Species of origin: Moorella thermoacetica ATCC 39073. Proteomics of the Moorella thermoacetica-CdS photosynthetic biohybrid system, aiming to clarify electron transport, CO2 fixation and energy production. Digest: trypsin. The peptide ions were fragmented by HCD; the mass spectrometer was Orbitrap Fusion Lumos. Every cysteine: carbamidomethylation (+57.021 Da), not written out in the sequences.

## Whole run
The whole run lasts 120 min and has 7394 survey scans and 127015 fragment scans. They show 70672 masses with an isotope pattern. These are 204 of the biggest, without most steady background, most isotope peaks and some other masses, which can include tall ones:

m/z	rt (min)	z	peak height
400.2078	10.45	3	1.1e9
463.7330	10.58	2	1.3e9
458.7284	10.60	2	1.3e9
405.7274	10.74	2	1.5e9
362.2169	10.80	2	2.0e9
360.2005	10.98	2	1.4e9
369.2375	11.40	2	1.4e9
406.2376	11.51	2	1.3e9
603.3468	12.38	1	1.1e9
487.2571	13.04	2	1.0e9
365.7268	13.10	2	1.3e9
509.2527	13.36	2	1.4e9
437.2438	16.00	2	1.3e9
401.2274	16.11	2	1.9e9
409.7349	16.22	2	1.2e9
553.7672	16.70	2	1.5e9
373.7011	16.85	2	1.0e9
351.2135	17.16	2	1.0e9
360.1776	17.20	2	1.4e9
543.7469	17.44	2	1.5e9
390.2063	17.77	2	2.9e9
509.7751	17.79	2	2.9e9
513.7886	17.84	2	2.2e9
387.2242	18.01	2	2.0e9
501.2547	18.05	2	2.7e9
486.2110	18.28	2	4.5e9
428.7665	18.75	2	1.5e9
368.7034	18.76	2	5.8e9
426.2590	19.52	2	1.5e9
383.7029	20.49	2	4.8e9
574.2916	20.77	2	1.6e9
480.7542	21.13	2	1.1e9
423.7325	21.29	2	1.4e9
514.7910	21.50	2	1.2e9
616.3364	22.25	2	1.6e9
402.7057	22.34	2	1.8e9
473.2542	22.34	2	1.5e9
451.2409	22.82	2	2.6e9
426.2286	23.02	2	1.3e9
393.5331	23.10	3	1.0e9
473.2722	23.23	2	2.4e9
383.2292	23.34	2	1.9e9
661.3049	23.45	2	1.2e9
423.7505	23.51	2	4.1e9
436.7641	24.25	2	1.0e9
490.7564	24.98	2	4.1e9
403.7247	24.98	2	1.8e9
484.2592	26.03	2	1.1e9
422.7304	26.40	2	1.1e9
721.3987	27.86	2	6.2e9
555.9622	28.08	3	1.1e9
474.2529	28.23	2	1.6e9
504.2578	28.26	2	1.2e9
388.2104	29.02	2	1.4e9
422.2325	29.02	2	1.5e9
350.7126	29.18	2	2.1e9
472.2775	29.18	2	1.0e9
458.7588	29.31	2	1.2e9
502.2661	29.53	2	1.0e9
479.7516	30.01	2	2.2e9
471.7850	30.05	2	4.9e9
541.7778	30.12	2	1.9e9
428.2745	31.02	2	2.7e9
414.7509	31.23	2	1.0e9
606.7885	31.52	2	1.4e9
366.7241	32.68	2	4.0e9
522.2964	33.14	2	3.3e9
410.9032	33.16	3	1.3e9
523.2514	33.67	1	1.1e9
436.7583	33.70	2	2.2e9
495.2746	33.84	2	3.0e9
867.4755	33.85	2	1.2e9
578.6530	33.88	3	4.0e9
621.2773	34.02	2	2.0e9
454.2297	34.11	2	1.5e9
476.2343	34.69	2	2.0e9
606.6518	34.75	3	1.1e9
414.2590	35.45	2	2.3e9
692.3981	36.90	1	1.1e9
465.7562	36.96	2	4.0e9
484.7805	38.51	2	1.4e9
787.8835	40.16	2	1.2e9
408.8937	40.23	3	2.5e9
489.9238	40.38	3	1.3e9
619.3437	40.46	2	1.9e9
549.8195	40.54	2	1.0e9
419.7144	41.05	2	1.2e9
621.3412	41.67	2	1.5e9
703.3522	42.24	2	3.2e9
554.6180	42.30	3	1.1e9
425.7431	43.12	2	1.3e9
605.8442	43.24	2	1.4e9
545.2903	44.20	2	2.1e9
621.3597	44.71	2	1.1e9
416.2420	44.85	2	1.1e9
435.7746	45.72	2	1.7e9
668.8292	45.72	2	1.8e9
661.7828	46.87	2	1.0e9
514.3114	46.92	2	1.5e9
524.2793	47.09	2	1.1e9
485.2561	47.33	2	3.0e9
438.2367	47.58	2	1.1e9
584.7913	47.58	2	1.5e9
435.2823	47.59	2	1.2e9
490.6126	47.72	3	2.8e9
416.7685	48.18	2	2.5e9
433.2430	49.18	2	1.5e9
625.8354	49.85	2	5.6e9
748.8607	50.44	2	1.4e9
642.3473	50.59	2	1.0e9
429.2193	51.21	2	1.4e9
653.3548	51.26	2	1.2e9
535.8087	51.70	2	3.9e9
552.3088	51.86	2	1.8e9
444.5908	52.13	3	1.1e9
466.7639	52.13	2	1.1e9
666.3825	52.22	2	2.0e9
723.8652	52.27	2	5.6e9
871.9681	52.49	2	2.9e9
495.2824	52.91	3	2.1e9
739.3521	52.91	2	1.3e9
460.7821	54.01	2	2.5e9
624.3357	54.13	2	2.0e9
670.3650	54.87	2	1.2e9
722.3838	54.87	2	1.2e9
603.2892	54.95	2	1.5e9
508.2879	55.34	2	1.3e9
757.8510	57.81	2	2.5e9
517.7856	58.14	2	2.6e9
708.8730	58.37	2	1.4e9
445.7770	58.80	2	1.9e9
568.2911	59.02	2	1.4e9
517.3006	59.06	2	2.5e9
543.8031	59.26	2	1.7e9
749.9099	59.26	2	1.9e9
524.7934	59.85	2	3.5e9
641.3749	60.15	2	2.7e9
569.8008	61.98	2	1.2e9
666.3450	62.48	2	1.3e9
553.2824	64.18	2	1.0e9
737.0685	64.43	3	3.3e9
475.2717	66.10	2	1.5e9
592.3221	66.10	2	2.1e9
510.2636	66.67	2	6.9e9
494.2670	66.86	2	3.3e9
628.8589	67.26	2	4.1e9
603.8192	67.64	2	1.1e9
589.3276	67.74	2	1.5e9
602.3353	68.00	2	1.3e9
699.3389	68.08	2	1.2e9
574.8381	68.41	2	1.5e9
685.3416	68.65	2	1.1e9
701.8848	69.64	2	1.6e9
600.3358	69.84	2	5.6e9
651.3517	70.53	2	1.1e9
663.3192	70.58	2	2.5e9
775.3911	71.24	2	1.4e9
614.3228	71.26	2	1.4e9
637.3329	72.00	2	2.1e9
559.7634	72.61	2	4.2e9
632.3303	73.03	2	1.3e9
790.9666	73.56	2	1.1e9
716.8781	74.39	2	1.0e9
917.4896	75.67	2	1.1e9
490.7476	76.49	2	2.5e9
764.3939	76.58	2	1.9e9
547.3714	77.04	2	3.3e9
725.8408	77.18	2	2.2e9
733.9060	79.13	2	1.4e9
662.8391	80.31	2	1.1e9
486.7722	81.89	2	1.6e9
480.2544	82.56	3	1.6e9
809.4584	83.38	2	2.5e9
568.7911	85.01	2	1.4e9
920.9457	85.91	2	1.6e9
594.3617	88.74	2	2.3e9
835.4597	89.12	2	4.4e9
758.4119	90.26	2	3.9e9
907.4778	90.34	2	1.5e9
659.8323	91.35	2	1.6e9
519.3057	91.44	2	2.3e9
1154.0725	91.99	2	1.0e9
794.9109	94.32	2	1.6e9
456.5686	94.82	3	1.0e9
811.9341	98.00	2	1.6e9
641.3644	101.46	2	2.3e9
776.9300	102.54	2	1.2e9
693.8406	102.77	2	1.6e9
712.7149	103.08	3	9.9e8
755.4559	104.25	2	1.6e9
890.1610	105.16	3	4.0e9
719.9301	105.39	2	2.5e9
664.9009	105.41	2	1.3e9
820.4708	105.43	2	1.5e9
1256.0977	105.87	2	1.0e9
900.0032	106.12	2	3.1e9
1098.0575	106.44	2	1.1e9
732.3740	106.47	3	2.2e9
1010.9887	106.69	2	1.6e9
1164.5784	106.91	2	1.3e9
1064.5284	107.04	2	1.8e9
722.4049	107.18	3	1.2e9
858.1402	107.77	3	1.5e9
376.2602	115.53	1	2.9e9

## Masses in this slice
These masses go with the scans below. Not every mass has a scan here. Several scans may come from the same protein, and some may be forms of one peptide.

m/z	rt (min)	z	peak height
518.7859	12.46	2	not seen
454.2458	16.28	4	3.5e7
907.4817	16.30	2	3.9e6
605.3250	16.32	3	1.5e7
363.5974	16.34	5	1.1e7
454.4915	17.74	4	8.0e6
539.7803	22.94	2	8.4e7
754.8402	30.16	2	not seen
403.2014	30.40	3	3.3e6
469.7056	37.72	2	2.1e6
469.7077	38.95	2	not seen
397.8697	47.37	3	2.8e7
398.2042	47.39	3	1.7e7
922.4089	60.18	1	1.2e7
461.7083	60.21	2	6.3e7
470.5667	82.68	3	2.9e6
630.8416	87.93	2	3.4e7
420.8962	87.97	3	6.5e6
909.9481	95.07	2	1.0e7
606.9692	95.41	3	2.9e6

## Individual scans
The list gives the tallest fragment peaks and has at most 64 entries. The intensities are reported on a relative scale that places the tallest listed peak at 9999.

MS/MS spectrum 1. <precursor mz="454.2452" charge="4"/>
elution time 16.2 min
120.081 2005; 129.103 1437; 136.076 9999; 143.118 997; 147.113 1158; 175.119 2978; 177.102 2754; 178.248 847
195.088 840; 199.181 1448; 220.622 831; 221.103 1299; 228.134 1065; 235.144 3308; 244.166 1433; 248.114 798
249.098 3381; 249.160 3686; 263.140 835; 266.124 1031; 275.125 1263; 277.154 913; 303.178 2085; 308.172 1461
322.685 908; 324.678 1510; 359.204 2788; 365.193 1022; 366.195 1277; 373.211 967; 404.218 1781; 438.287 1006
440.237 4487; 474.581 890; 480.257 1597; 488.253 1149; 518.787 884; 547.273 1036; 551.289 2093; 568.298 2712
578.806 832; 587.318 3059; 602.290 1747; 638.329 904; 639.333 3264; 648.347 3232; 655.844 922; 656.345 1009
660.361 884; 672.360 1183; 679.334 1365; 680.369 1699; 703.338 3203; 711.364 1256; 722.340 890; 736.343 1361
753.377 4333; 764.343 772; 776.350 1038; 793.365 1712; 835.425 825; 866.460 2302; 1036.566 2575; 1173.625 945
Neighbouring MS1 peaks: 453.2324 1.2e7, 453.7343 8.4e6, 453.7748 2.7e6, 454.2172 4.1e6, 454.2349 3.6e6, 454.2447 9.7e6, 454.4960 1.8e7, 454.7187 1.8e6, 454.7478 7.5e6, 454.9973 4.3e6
Peak assignments:
y1: 175.119
y2: 303.178
y3: 440.237
y3^2: 220.622
y4: 568.298
y5: 639.333
y6: 753.377
y7: 866.460
y9: 1036.566
y9^2: 518.787
y10: 1173.625
y10^2: 587.318
y11^2: 655.844
y12^3: 480.257
b2: 277.154
b7: 835.425
y6-NH3: 736.343
y10-NH3^2: 578.806
y12-NH3^2: 711.364
a2: 249.160
internal HG: 195.088
internal VQ: 228.134
internal YV-CO: 235.144
internal YV: 263.140
internal QH: 266.124
internal HH: 275.125
internal HGI: 308.172
internal VQH: 365.193
Imm-Y: 136.076
y11^2 13C: 656.345
Ranking:
- IYVQHHGILNAQHQR, probability 99%
Source protein: CRISPR-associated protein, Csd2 family (Moth_0495, Q2RL64)

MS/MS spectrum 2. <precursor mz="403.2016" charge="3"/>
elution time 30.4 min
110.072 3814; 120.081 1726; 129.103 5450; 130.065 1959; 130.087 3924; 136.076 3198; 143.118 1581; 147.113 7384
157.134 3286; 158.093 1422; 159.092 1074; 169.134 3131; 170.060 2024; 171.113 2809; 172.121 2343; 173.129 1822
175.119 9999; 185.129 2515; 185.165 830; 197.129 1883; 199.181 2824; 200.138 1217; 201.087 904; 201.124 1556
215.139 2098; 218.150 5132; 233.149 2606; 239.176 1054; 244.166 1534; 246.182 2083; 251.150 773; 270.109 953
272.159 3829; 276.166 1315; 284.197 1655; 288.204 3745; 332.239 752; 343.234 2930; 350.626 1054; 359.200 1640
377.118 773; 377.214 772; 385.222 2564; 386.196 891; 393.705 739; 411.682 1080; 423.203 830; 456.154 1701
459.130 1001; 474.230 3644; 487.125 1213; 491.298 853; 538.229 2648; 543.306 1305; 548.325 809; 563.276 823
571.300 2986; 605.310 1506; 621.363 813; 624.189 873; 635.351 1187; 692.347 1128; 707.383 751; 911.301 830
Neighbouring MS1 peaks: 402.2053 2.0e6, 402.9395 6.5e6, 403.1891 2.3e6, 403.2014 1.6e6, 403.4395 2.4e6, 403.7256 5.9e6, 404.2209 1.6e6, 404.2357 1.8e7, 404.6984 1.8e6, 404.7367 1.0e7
Peak assignments:
y1: 175.119
y2: 276.166
y3: 423.203
y4: 538.229
b3: 385.222
b4: 571.300
y1-NH3: 158.093
y4-CH4SO: 474.230
a4: 543.306
Imm-W: 159.092
Ranking:
- IRDWVDM[+15.9949]TR, probability 99%
Source protein: CRISPR-associated protein, Csd2 family (Moth_0495, Q2RL64)

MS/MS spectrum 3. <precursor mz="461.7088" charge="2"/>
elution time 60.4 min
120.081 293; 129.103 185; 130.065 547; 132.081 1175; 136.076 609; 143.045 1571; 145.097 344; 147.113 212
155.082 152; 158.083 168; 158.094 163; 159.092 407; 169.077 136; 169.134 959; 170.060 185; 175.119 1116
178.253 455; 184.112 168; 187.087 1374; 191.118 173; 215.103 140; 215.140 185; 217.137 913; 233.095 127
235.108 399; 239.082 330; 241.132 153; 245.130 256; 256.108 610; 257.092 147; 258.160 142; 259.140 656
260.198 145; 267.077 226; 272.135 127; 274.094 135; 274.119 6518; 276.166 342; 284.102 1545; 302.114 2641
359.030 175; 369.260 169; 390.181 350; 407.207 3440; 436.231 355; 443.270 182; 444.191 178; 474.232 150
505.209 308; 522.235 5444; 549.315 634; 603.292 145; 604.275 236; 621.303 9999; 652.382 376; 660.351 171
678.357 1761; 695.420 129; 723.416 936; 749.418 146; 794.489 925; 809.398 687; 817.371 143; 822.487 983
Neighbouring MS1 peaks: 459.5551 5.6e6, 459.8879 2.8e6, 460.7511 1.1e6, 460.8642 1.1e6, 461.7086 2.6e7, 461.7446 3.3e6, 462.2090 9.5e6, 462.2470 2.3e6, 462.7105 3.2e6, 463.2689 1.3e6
Peak assignments:
y1: 175.119
y2: 276.166
y3: 407.207
y4: 522.235
y5: 621.303
b2: 302.114
y1-NH3: 158.094
y2-H2O: 258.160
y2-NH3: 259.140
y3-NH3: 390.181
y4-NH3: 505.209
y5-H2O: 603.292
y5-NH3: 604.275
b2-H2O: 284.102
a2: 274.119
internal VD: 215.103
internal MT: 233.095
Imm-W: 159.092
Ranking:
- DWVDMTR, probability 99%
Source protein: CRISPR-associated protein, Csd2 family (Moth_0495, Q2RL64)
Further peaks fit a co-eluting peptide: LMEIFNR, 2+, precursor 461.74. Ions: b2 245.130, y3 436.231, y4 549.315, y5 678.357, y6 809.398

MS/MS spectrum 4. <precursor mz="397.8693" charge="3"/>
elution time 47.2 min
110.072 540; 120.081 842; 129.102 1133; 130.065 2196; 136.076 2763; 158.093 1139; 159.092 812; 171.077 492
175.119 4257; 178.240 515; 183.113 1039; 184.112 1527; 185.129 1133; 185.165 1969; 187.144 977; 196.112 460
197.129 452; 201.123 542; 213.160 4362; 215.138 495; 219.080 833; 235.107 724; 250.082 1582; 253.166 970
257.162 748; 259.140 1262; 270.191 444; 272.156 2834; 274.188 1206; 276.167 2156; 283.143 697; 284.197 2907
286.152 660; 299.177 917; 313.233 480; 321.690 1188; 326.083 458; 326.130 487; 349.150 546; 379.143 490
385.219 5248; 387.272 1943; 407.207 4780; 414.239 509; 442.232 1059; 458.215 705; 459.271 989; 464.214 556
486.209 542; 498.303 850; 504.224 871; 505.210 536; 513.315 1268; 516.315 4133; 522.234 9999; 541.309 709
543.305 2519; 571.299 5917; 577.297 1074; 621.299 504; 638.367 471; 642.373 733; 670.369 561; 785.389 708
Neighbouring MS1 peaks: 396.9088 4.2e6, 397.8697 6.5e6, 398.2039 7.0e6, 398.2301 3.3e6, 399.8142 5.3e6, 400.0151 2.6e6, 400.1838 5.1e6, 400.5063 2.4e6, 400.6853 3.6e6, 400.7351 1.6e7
Relative to scan 2, the neutral mass is about 16.00 Da lighter. Shared peaks include that scan's b3, b4, y1 and y2. Moved by the same mass: scan 2's y3 to 407.207, y4 to 522.234.
Peak assignments:
y1: 175.119
y2: 276.167
y3: 407.207
y4: 522.234
y5: 621.299
b2: 270.191
b3: 385.219
b4: 571.299
b4^2: 286.152
b5: 670.369
b6: 785.389
y1-NH3: 158.093
y2-NH3: 259.140
y4-H2O: 504.224
y4-NH3: 505.210
b2-NH3: 253.166
a4: 543.305
a5: 642.373
internal RDW: 458.215
Imm-W: 159.092
Ranking:
- IRDWVDMTR, probability 99%
Source protein: CRISPR-associated protein, Csd2 family (Moth_0495, Q2RL64)

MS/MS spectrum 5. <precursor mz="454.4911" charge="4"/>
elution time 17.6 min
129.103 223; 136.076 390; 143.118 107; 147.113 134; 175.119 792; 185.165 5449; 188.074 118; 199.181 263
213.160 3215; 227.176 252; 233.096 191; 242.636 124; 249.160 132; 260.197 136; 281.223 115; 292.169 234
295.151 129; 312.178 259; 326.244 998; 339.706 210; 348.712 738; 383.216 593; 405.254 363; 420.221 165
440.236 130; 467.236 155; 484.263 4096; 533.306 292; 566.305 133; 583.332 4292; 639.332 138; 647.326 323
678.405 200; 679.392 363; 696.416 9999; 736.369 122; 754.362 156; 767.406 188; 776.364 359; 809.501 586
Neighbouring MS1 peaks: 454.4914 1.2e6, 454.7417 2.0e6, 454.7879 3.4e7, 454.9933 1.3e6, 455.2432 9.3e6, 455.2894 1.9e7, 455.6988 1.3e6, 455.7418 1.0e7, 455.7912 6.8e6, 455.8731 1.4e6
Peak assignments:
y1: 175.119
y3: 440.236
y5: 639.332
y6: 754.362
a2: 249.160
Imm-Y: 136.076
Ranking:
- IYVQHHGILN[+0.9840]AQHQR, probability 45%
Source protein: CRISPR-associated protein, Csd2 family (Moth_0495, Q2RL64), if the peptide is right

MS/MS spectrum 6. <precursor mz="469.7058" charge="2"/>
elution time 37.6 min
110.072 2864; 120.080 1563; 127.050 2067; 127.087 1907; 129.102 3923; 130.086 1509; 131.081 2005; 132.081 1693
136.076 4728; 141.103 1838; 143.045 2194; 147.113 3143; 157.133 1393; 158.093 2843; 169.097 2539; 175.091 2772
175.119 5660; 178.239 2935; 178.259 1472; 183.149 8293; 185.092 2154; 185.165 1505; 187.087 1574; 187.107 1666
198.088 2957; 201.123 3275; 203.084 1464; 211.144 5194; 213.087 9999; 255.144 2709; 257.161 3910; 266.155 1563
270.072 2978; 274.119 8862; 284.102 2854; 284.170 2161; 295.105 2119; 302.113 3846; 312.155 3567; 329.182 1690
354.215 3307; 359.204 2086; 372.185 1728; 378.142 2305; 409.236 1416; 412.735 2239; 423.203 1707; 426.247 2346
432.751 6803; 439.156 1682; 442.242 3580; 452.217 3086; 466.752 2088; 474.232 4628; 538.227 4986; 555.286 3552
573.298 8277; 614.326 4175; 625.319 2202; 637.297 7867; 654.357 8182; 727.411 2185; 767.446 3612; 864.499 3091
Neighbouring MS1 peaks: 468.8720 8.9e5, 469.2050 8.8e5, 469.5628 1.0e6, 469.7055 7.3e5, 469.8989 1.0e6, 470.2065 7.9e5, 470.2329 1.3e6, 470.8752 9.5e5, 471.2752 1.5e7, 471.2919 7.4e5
Compared with scan 3, this peptide measures about 15.99 Da heavier. The peaks in common include scan 3's b2 and y1. Shifted by that mass: that scan's y3 to 423.203, y4 to 538.227, y5 to 637.297.
Peak assignments:
y1: 175.119
y3: 423.203
y4: 538.227
y5: 637.297
b2: 302.113
y1-NH3: 158.093
y3-CH4SO: 359.204
y4-CH4SO: 474.232
y5-CH4SO: 573.298
b2-H2O: 284.102
a2: 274.119
Ranking:
- DWVDM[+15.9949]TR, probability 95%
Source protein: CRISPR-associated protein, Csd2 family (Moth_0495, Q2RL64)

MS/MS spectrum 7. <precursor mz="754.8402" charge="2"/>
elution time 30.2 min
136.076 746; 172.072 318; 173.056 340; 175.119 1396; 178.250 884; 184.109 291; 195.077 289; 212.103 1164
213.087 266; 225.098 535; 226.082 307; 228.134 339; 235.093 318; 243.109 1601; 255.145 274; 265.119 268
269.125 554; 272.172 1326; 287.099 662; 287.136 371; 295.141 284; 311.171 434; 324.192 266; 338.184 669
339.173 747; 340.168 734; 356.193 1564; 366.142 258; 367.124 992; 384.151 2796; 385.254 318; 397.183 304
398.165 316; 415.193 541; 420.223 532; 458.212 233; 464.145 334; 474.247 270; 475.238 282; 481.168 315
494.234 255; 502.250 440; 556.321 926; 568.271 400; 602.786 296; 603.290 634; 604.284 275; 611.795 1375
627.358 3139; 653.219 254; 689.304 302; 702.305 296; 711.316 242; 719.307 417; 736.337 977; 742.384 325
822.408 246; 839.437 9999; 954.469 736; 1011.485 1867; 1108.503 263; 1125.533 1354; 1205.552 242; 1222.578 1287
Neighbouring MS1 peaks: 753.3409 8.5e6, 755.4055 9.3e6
Peak assignments:
y1: 175.119
y2: 272.172
y3: 385.254
y5: 556.321
y6: 627.358
y7: 742.384
y8: 839.437
y8^2: 420.223
y9: 954.469
y10: 1011.485
y11: 1125.533
y12: 1222.578
y12^2: 611.795
b2: 173.056
b3: 287.099
b4: 384.151
y2-NH3: 255.145
y8-NH3: 822.408
y11-NH3: 1108.503
y12-NH3: 1205.552
y12-H2O^2: 602.786
b4-H2O: 366.142
b4-NH3: 367.124
b5-NH3: 481.168
b7-NH3: 653.219
internal GN: 172.072
internal NP-CO: 184.109
internal NP: 212.103
internal DP: 213.087
internal NL: 228.134
internal AGN: 243.109
internal GNP: 269.125
internal AGNL: 356.193
internal PDAGNL: 568.271
Ranking:
- DGNPNGDPDAGNLPR, probability 99%
Source protein: CRISPR-associated protein, Csd2 family (Moth_0495, Q2RL64)

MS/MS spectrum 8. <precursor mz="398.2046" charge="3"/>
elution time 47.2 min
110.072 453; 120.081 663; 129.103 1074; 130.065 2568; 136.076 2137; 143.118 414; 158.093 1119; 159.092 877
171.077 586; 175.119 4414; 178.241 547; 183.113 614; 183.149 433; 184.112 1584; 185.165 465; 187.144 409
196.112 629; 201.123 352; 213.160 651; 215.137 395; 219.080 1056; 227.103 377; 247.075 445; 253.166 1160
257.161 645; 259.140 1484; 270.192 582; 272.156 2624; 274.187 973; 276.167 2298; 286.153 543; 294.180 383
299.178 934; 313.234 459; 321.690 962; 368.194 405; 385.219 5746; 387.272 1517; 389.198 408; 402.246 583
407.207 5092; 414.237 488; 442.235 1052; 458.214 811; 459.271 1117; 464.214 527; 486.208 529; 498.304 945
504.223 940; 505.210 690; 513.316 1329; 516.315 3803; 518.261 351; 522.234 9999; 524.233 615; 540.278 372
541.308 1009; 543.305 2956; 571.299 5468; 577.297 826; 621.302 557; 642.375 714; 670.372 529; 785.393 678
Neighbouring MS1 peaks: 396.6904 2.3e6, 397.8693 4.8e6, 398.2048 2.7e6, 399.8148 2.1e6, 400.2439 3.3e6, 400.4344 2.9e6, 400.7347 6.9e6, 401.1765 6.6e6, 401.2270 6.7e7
Peak assignments:
y1: 175.119
y2: 276.167
y3: 407.207
y4: 522.234
y5: 621.302
b2: 270.192
b3: 385.219
b4: 571.299
b4^2: 286.153
b5: 670.372
b6: 785.393
y1-NH3: 158.093
y2-NH3: 259.140
y3-H2O: 389.198
y4-H2O: 504.223
y4-NH3: 505.210
b2-NH3: 253.166
b3-NH3: 368.194
a4: 543.305
a5: 642.375
internal DM-CO: 219.080
internal DM: 247.075
internal RDW: 458.214
Imm-W: 159.092
Ranking:
- IRDWVDMTR with an M+1 precursor, probability 99%
Source protein: CRISPR-associated protein, Csd2 family (Moth_0495, Q2RL64)

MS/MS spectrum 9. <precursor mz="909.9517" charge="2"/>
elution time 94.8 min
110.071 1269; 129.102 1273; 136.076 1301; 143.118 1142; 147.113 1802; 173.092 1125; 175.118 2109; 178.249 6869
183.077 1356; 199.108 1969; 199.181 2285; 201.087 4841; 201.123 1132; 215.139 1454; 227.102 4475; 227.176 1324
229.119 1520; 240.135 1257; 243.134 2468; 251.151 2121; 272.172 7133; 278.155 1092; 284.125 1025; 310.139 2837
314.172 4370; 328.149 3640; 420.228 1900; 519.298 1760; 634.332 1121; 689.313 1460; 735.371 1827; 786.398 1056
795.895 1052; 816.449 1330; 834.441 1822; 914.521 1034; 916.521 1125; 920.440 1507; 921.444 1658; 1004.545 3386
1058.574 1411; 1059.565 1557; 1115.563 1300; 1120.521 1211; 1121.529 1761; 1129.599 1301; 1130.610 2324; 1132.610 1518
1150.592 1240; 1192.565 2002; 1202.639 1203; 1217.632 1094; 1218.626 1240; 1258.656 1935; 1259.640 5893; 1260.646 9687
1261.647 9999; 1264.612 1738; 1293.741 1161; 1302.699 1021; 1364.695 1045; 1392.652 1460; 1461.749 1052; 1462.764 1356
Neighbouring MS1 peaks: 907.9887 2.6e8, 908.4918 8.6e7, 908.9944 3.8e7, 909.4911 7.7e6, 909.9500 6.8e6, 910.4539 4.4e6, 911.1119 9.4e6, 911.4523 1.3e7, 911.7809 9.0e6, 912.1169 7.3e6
Peak assignments:
y1: 147.113
y3: 420.228
y4: 519.298
y6: 735.371
y7: 834.441
y9: 1004.545
y10: 1132.610
y12: 1364.695
y14^2: 795.895
b2: 229.119
y1-H2O: 129.102
a2: 201.123
Ranking:
- LDPETMQGLVTDVCLK, probability 99%
Source protein: CRISPR-associated protein, Csd2 family (Moth_0495, Q2RL64)

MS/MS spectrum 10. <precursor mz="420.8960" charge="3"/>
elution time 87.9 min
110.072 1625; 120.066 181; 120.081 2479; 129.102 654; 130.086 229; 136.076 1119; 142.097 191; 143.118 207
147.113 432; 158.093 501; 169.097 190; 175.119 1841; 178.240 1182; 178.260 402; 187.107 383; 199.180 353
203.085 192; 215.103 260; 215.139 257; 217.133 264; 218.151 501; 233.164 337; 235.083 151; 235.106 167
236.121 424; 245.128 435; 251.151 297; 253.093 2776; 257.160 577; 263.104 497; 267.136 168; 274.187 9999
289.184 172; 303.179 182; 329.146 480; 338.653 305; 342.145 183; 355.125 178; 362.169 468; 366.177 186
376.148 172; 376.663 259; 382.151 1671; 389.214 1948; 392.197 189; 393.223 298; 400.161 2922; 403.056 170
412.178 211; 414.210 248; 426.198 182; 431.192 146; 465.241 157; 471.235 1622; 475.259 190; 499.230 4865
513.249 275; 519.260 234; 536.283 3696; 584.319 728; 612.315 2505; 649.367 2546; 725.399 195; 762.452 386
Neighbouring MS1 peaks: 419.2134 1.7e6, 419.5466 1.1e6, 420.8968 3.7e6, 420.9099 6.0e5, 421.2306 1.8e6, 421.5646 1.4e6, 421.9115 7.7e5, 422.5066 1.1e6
Peak assignments:
y1: 175.119
y2: 274.187
y3: 389.214
y4: 536.283
y5: 649.367
y6: 762.452
b2: 253.093
b3: 400.161
b4: 499.230
b5: 612.315
b6: 725.399
y1-NH3: 158.093
y2-NH3: 257.160
y4-NH3: 519.260
b2-H2O: 235.083
b3-H2O: 382.151
a4: 471.235
a5: 584.319
internal DV-CO: 187.107
internal DV: 215.103
internal DF-CO: 235.106
internal DF: 263.104
internal DFV: 362.169
internal DFVL: 475.259
Imm-H: 110.072
Imm-F: 120.081
Ranking:
- HDFVLLFDVR, probability 99%
Source protein: CRISPR-associated protein, Csd2 family (Moth_0495, Q2RL64)

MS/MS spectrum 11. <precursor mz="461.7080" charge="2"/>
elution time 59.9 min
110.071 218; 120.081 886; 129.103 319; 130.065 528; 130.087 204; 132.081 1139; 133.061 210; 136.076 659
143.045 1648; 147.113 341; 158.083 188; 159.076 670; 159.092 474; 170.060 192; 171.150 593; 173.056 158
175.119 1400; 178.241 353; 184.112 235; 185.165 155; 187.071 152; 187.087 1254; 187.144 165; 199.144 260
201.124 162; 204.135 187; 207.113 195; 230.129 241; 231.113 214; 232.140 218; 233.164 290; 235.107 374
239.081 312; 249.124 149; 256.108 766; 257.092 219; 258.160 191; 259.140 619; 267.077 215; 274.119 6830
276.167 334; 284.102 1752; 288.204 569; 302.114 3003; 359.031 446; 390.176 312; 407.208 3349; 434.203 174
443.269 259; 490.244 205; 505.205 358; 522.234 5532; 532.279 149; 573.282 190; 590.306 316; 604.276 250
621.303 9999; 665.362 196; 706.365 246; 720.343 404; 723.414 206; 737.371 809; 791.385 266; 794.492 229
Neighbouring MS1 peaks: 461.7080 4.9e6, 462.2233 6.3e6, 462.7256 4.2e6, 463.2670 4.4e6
Same precursor as scan 3 and at about the same time. Recurring here: scan 3's b2, y1, y2, y3, y4 and y5.
Peak assignments:
y1: 175.119
y2: 276.167
y3: 407.208
y4: 522.234
y5: 621.303
b2: 302.114
y2-NH3: 259.140
y4-NH3: 505.205
y5-NH3: 604.276
b2-H2O: 284.102
a2: 274.119
Imm-W: 159.092
Ranking:
- DWVDMTR, probability 99%
Source protein: CRISPR-associated protein, Csd2 family (Moth_0495, Q2RL64)

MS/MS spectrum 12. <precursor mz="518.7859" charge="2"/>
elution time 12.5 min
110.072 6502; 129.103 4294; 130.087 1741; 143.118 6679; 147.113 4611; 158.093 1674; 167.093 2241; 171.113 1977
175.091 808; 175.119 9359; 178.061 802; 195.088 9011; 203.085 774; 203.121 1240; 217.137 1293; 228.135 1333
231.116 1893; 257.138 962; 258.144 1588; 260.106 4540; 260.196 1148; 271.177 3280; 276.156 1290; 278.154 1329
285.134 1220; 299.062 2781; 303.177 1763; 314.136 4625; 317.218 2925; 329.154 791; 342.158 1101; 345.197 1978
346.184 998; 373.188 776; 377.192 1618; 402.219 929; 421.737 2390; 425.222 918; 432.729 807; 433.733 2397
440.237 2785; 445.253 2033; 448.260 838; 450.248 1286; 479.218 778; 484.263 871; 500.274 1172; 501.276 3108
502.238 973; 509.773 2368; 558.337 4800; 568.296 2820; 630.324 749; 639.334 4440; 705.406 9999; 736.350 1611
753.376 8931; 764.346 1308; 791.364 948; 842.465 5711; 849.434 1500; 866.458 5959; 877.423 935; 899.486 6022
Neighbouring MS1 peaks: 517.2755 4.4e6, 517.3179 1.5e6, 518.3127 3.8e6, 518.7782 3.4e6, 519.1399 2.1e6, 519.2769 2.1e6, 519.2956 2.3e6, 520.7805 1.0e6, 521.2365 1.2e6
Compared with scan 1, this peptide measures about 777.39 Da lighter. The peaks in common include that scan's y1, y2, y3, y4, y5, y6 and y7.
Peak assignments:
y1: 175.119
y2: 303.177
y3: 440.237
y4: 568.296
y5: 639.334
y6: 753.376
y6^2: 377.192
y7: 866.458
y7^2: 433.733
b2: 171.113
y1-NH3: 158.093
y6-NH3: 736.350
y7-NH3: 849.434
y7-NH3^2: 425.222
a2: 143.118
Imm-H: 110.072
Ranking:
- GILNAQHQR, probability 99%
Source protein: CRISPR-associated protein, Csd2 family (Moth_0495, Q2RL64)

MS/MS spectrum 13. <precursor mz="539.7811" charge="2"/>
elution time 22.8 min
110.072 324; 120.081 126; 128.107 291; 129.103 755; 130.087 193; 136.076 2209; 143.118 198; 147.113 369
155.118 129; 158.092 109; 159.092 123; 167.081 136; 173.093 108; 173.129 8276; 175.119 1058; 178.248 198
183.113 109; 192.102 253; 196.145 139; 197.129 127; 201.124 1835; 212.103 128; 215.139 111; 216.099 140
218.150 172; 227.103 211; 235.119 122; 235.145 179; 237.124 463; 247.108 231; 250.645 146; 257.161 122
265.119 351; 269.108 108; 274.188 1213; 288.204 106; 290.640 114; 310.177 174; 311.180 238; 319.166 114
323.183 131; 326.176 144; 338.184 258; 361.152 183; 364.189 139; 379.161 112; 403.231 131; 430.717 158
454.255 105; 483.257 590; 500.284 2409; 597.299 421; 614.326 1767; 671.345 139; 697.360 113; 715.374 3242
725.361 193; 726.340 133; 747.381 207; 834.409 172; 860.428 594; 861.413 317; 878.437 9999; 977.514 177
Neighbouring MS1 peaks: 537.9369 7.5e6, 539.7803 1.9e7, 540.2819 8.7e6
Peak assignments:
y1: 175.119
y2: 274.188
y3: 403.231
y4: 500.284
y4^2: 250.645
y5: 614.326
y6: 715.374
y7: 878.437
y8: 977.514
b2: 201.124
b3: 364.189
y1-NH3: 158.092
y2-NH3: 257.161
y4-NH3: 483.257
y5-NH3: 597.299
y6-H2O: 697.360
y7-H2O: 860.428
y7-NH3: 861.413
y7-H2O^2: 430.717
b2-H2O: 183.113
a2: 173.129
internal NP: 212.103
internal TN: 216.099
internal PE: 227.103
internal YT-CO: 237.124
internal YT-H2O: 247.108
internal YT: 265.119
internal YTN-H2O: 361.152
internal YTN: 379.161
Imm-Y: 136.076
Ranking:
- TVYTNPEVR, probability 99%
Source protein: CRISPR-associated protein, Csd2 family (Moth_0495, Q2RL64)

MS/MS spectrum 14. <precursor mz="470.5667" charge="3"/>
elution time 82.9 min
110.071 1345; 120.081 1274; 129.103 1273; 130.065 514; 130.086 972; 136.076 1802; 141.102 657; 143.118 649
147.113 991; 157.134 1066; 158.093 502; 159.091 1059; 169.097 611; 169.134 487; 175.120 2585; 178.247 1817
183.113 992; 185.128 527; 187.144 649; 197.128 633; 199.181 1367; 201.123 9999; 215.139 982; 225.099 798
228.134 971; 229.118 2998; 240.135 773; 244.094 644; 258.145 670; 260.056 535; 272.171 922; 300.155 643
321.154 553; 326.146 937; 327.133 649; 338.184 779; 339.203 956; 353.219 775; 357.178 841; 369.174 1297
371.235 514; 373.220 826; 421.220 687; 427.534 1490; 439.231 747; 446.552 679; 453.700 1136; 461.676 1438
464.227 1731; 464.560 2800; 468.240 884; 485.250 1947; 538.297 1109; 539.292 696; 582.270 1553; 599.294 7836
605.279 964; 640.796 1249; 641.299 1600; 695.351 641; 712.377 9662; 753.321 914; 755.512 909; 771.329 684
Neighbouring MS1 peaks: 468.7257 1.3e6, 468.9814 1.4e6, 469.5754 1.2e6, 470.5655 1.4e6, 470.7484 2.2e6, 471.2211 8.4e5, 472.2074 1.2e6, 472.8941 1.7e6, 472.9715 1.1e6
Peak assignments: none
Ranking: unknown

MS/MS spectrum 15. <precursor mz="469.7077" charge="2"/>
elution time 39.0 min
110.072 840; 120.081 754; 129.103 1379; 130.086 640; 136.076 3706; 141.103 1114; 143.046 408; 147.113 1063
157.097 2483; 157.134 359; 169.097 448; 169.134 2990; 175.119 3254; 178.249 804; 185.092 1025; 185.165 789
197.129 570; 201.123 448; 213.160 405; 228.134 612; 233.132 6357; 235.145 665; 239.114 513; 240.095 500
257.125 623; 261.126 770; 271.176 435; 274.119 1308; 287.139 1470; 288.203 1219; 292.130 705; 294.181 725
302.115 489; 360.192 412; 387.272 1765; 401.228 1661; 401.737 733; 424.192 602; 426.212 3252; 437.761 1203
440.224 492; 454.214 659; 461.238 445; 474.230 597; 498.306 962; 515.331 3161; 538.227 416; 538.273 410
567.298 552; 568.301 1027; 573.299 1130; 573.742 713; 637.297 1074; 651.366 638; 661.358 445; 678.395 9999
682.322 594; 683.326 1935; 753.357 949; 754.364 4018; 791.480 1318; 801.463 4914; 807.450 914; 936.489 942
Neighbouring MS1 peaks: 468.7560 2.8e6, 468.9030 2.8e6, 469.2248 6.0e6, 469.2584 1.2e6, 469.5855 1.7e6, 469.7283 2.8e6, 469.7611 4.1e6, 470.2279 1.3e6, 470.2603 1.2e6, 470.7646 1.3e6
The same precursor as scan 6. Shared peaks include that scan's b2, y1, y4 and y5.
Peak assignments:
y1: 175.119
y4: 538.227
y5: 637.297
b2: 302.115
y4-CH4SO: 474.230
y5-CH4SO: 573.299
a2: 274.119
Ranking:
- DWVDM[+15.9949]TR, probability 90%
Source protein: CRISPR-associated protein, Csd2 family (Moth_0495, Q2RL64)
Further peaks fit a co-eluting peptide: SPADLCFK, 2+, precursor 469.23. Ions: y1 147.113, b2 185.092, y2 294.181, y3 454.214, y4 567.298, y5 682.322, y6 753.357

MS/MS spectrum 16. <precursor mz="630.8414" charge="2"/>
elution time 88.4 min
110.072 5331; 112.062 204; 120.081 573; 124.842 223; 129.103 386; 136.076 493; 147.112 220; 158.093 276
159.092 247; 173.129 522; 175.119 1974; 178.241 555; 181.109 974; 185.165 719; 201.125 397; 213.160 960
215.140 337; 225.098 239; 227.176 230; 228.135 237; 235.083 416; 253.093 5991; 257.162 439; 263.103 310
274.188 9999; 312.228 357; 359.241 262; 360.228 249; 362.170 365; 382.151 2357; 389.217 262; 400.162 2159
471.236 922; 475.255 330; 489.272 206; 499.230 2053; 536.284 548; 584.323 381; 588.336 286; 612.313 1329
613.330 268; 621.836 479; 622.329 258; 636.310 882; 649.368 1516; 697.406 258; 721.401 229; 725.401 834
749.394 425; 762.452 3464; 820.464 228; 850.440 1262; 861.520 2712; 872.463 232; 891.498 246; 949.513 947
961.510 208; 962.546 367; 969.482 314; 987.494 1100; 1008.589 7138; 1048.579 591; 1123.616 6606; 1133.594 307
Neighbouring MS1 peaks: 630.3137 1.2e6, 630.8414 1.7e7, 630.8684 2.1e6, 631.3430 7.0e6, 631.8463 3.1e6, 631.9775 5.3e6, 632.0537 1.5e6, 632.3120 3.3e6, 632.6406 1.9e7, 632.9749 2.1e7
The same neutral mass as scan 10, at another charge. Recurring here: that scan's b5, b6, y1, y2, y3, y4, y5 and y6.
Peak assignments:
y1: 175.119
y2: 274.188
y3: 389.217
y4: 536.284
y5: 649.368
y6: 762.452
y7: 861.520
y8: 1008.589
y9: 1123.616
b2: 253.093
b3: 400.162
b4: 499.230
b5: 612.313
b6: 725.401
b7: 872.463
b8: 987.494
y1-NH3: 158.093
y2-NH3: 257.162
b2-H2O: 235.083
b3-H2O: 382.151
b8-H2O: 969.482
a2: 225.098
a4: 471.236
a5: 584.323
a6: 697.406
precursor-H2O^2: 621.836
precursor-NH3^2: 622.329
internal VL-CO: 185.165
internal VL: 213.160
internal LL: 227.176
internal DF: 263.103
internal FVL: 360.228
internal DFV: 362.170
internal DFVL: 475.255
internal LLFD: 489.272
Imm-H: 110.072
Imm-F: 120.081
Ranking:
- HDFVLLFDVR, probability 99%
Source protein: CRISPR-associated protein, Csd2 family (Moth_0495, Q2RL64)

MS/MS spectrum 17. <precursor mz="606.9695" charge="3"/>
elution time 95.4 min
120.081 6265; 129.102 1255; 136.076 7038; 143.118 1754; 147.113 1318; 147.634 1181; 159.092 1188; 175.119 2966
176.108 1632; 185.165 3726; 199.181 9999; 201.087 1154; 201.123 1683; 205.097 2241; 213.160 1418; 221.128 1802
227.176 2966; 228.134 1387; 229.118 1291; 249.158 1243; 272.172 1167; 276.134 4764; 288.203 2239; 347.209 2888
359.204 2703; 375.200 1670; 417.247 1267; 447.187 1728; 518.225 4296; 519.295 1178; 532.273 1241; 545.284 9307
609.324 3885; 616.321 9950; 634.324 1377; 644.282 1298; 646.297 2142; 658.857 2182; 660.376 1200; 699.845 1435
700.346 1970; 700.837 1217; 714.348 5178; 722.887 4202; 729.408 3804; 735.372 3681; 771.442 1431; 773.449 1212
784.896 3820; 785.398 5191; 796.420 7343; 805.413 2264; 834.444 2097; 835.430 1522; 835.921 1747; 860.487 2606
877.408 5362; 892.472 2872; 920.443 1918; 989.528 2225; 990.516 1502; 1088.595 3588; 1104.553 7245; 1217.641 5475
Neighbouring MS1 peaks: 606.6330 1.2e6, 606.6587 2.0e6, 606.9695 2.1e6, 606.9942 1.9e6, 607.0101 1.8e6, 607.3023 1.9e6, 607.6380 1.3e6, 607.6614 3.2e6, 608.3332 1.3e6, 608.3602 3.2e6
Same neutral mass as scan 9, at another charge. Recurring here: scan 9's b2, y1, y4, y6 and y7.
Peak assignments:
y1: 147.113
y4: 519.295
y5: 634.324
y6: 735.372
y7: 834.444
b2: 229.118
y1-H2O: 129.102
y5-H2O: 616.321
a2: 201.123
Ranking:
- LDPETMQGLVTDVCLK, probability 90%
Source protein: CRISPR-associated protein, Csd2 family (Moth_0495, Q2RL64)

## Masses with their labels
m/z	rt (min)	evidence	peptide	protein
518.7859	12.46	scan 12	GILNAQHQR	CRISPR-associated protein, Csd2 family (Q2RL64)
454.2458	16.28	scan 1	IYVQHHGILNAQHQR	CRISPR-associated protein, Csd2 family (Q2RL64)
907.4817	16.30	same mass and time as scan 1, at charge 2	IYVQHHGILNAQHQR	CRISPR-associated protein, Csd2 family (Q2RL64)
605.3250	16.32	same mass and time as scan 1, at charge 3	IYVQHHGILNAQHQR	CRISPR-associated protein, Csd2 family (Q2RL64)
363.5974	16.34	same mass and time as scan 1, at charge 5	IYVQHHGILNAQHQR	CRISPR-associated protein, Csd2 family (Q2RL64)
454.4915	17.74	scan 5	IYVQHHGILN[+0.9840]AQHQR (only a guess)	CRISPR-associated protein, Csd2 family (Q2RL64), if the peptide is right
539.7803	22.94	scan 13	TVYTNPEVR	CRISPR-associated protein, Csd2 family (Q2RL64)
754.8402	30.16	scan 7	DGNPNGDPDAGNLPR	CRISPR-associated protein, Csd2 family (Q2RL64)
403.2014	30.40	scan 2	IRDWVDM[+15.9949]TR	CRISPR-associated protein, Csd2 family (Q2RL64)
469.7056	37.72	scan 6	DWVDM[+15.9949]TR	CRISPR-associated protein, Csd2 family (Q2RL64)
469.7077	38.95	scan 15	DWVDM[+15.9949]TR	CRISPR-associated protein, Csd2 family (Q2RL64)
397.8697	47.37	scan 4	IRDWVDMTR	CRISPR-associated protein, Csd2 family (Q2RL64)
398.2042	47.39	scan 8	IRDWVDMTR with an M+1 precursor	CRISPR-associated protein, Csd2 family (Q2RL64)
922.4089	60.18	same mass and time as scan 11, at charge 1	DWVDMTR	CRISPR-associated protein, Csd2 family (Q2RL64)
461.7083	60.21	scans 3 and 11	DWVDMTR	CRISPR-associated protein, Csd2 family (Q2RL64)
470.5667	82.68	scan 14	unknown	-
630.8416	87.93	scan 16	HDFVLLFDVR	CRISPR-associated protein, Csd2 family (Q2RL64)
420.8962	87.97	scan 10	HDFVLLFDVR	CRISPR-associated protein, Csd2 family (Q2RL64)
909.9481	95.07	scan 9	LDPETMQGLVTDVCLK	CRISPR-associated protein, Csd2 family (Q2RL64)
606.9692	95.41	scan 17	LDPETMQGLVTDVCLK	CRISPR-associated protein, Csd2 family (Q2RL64)

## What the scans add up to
- Scans 1, 2, 3, 4, 6, 7, 8, 9, 10, 11, 12, 13, 15, 16 and 17: 8 peptides of CRISPR-associated protein, Csd2 family (Moth_0495, Q2RL64). These scans cover residues 2-51, 54-62 and 70-84 of its 297 residues. Scan 5 may belong here too.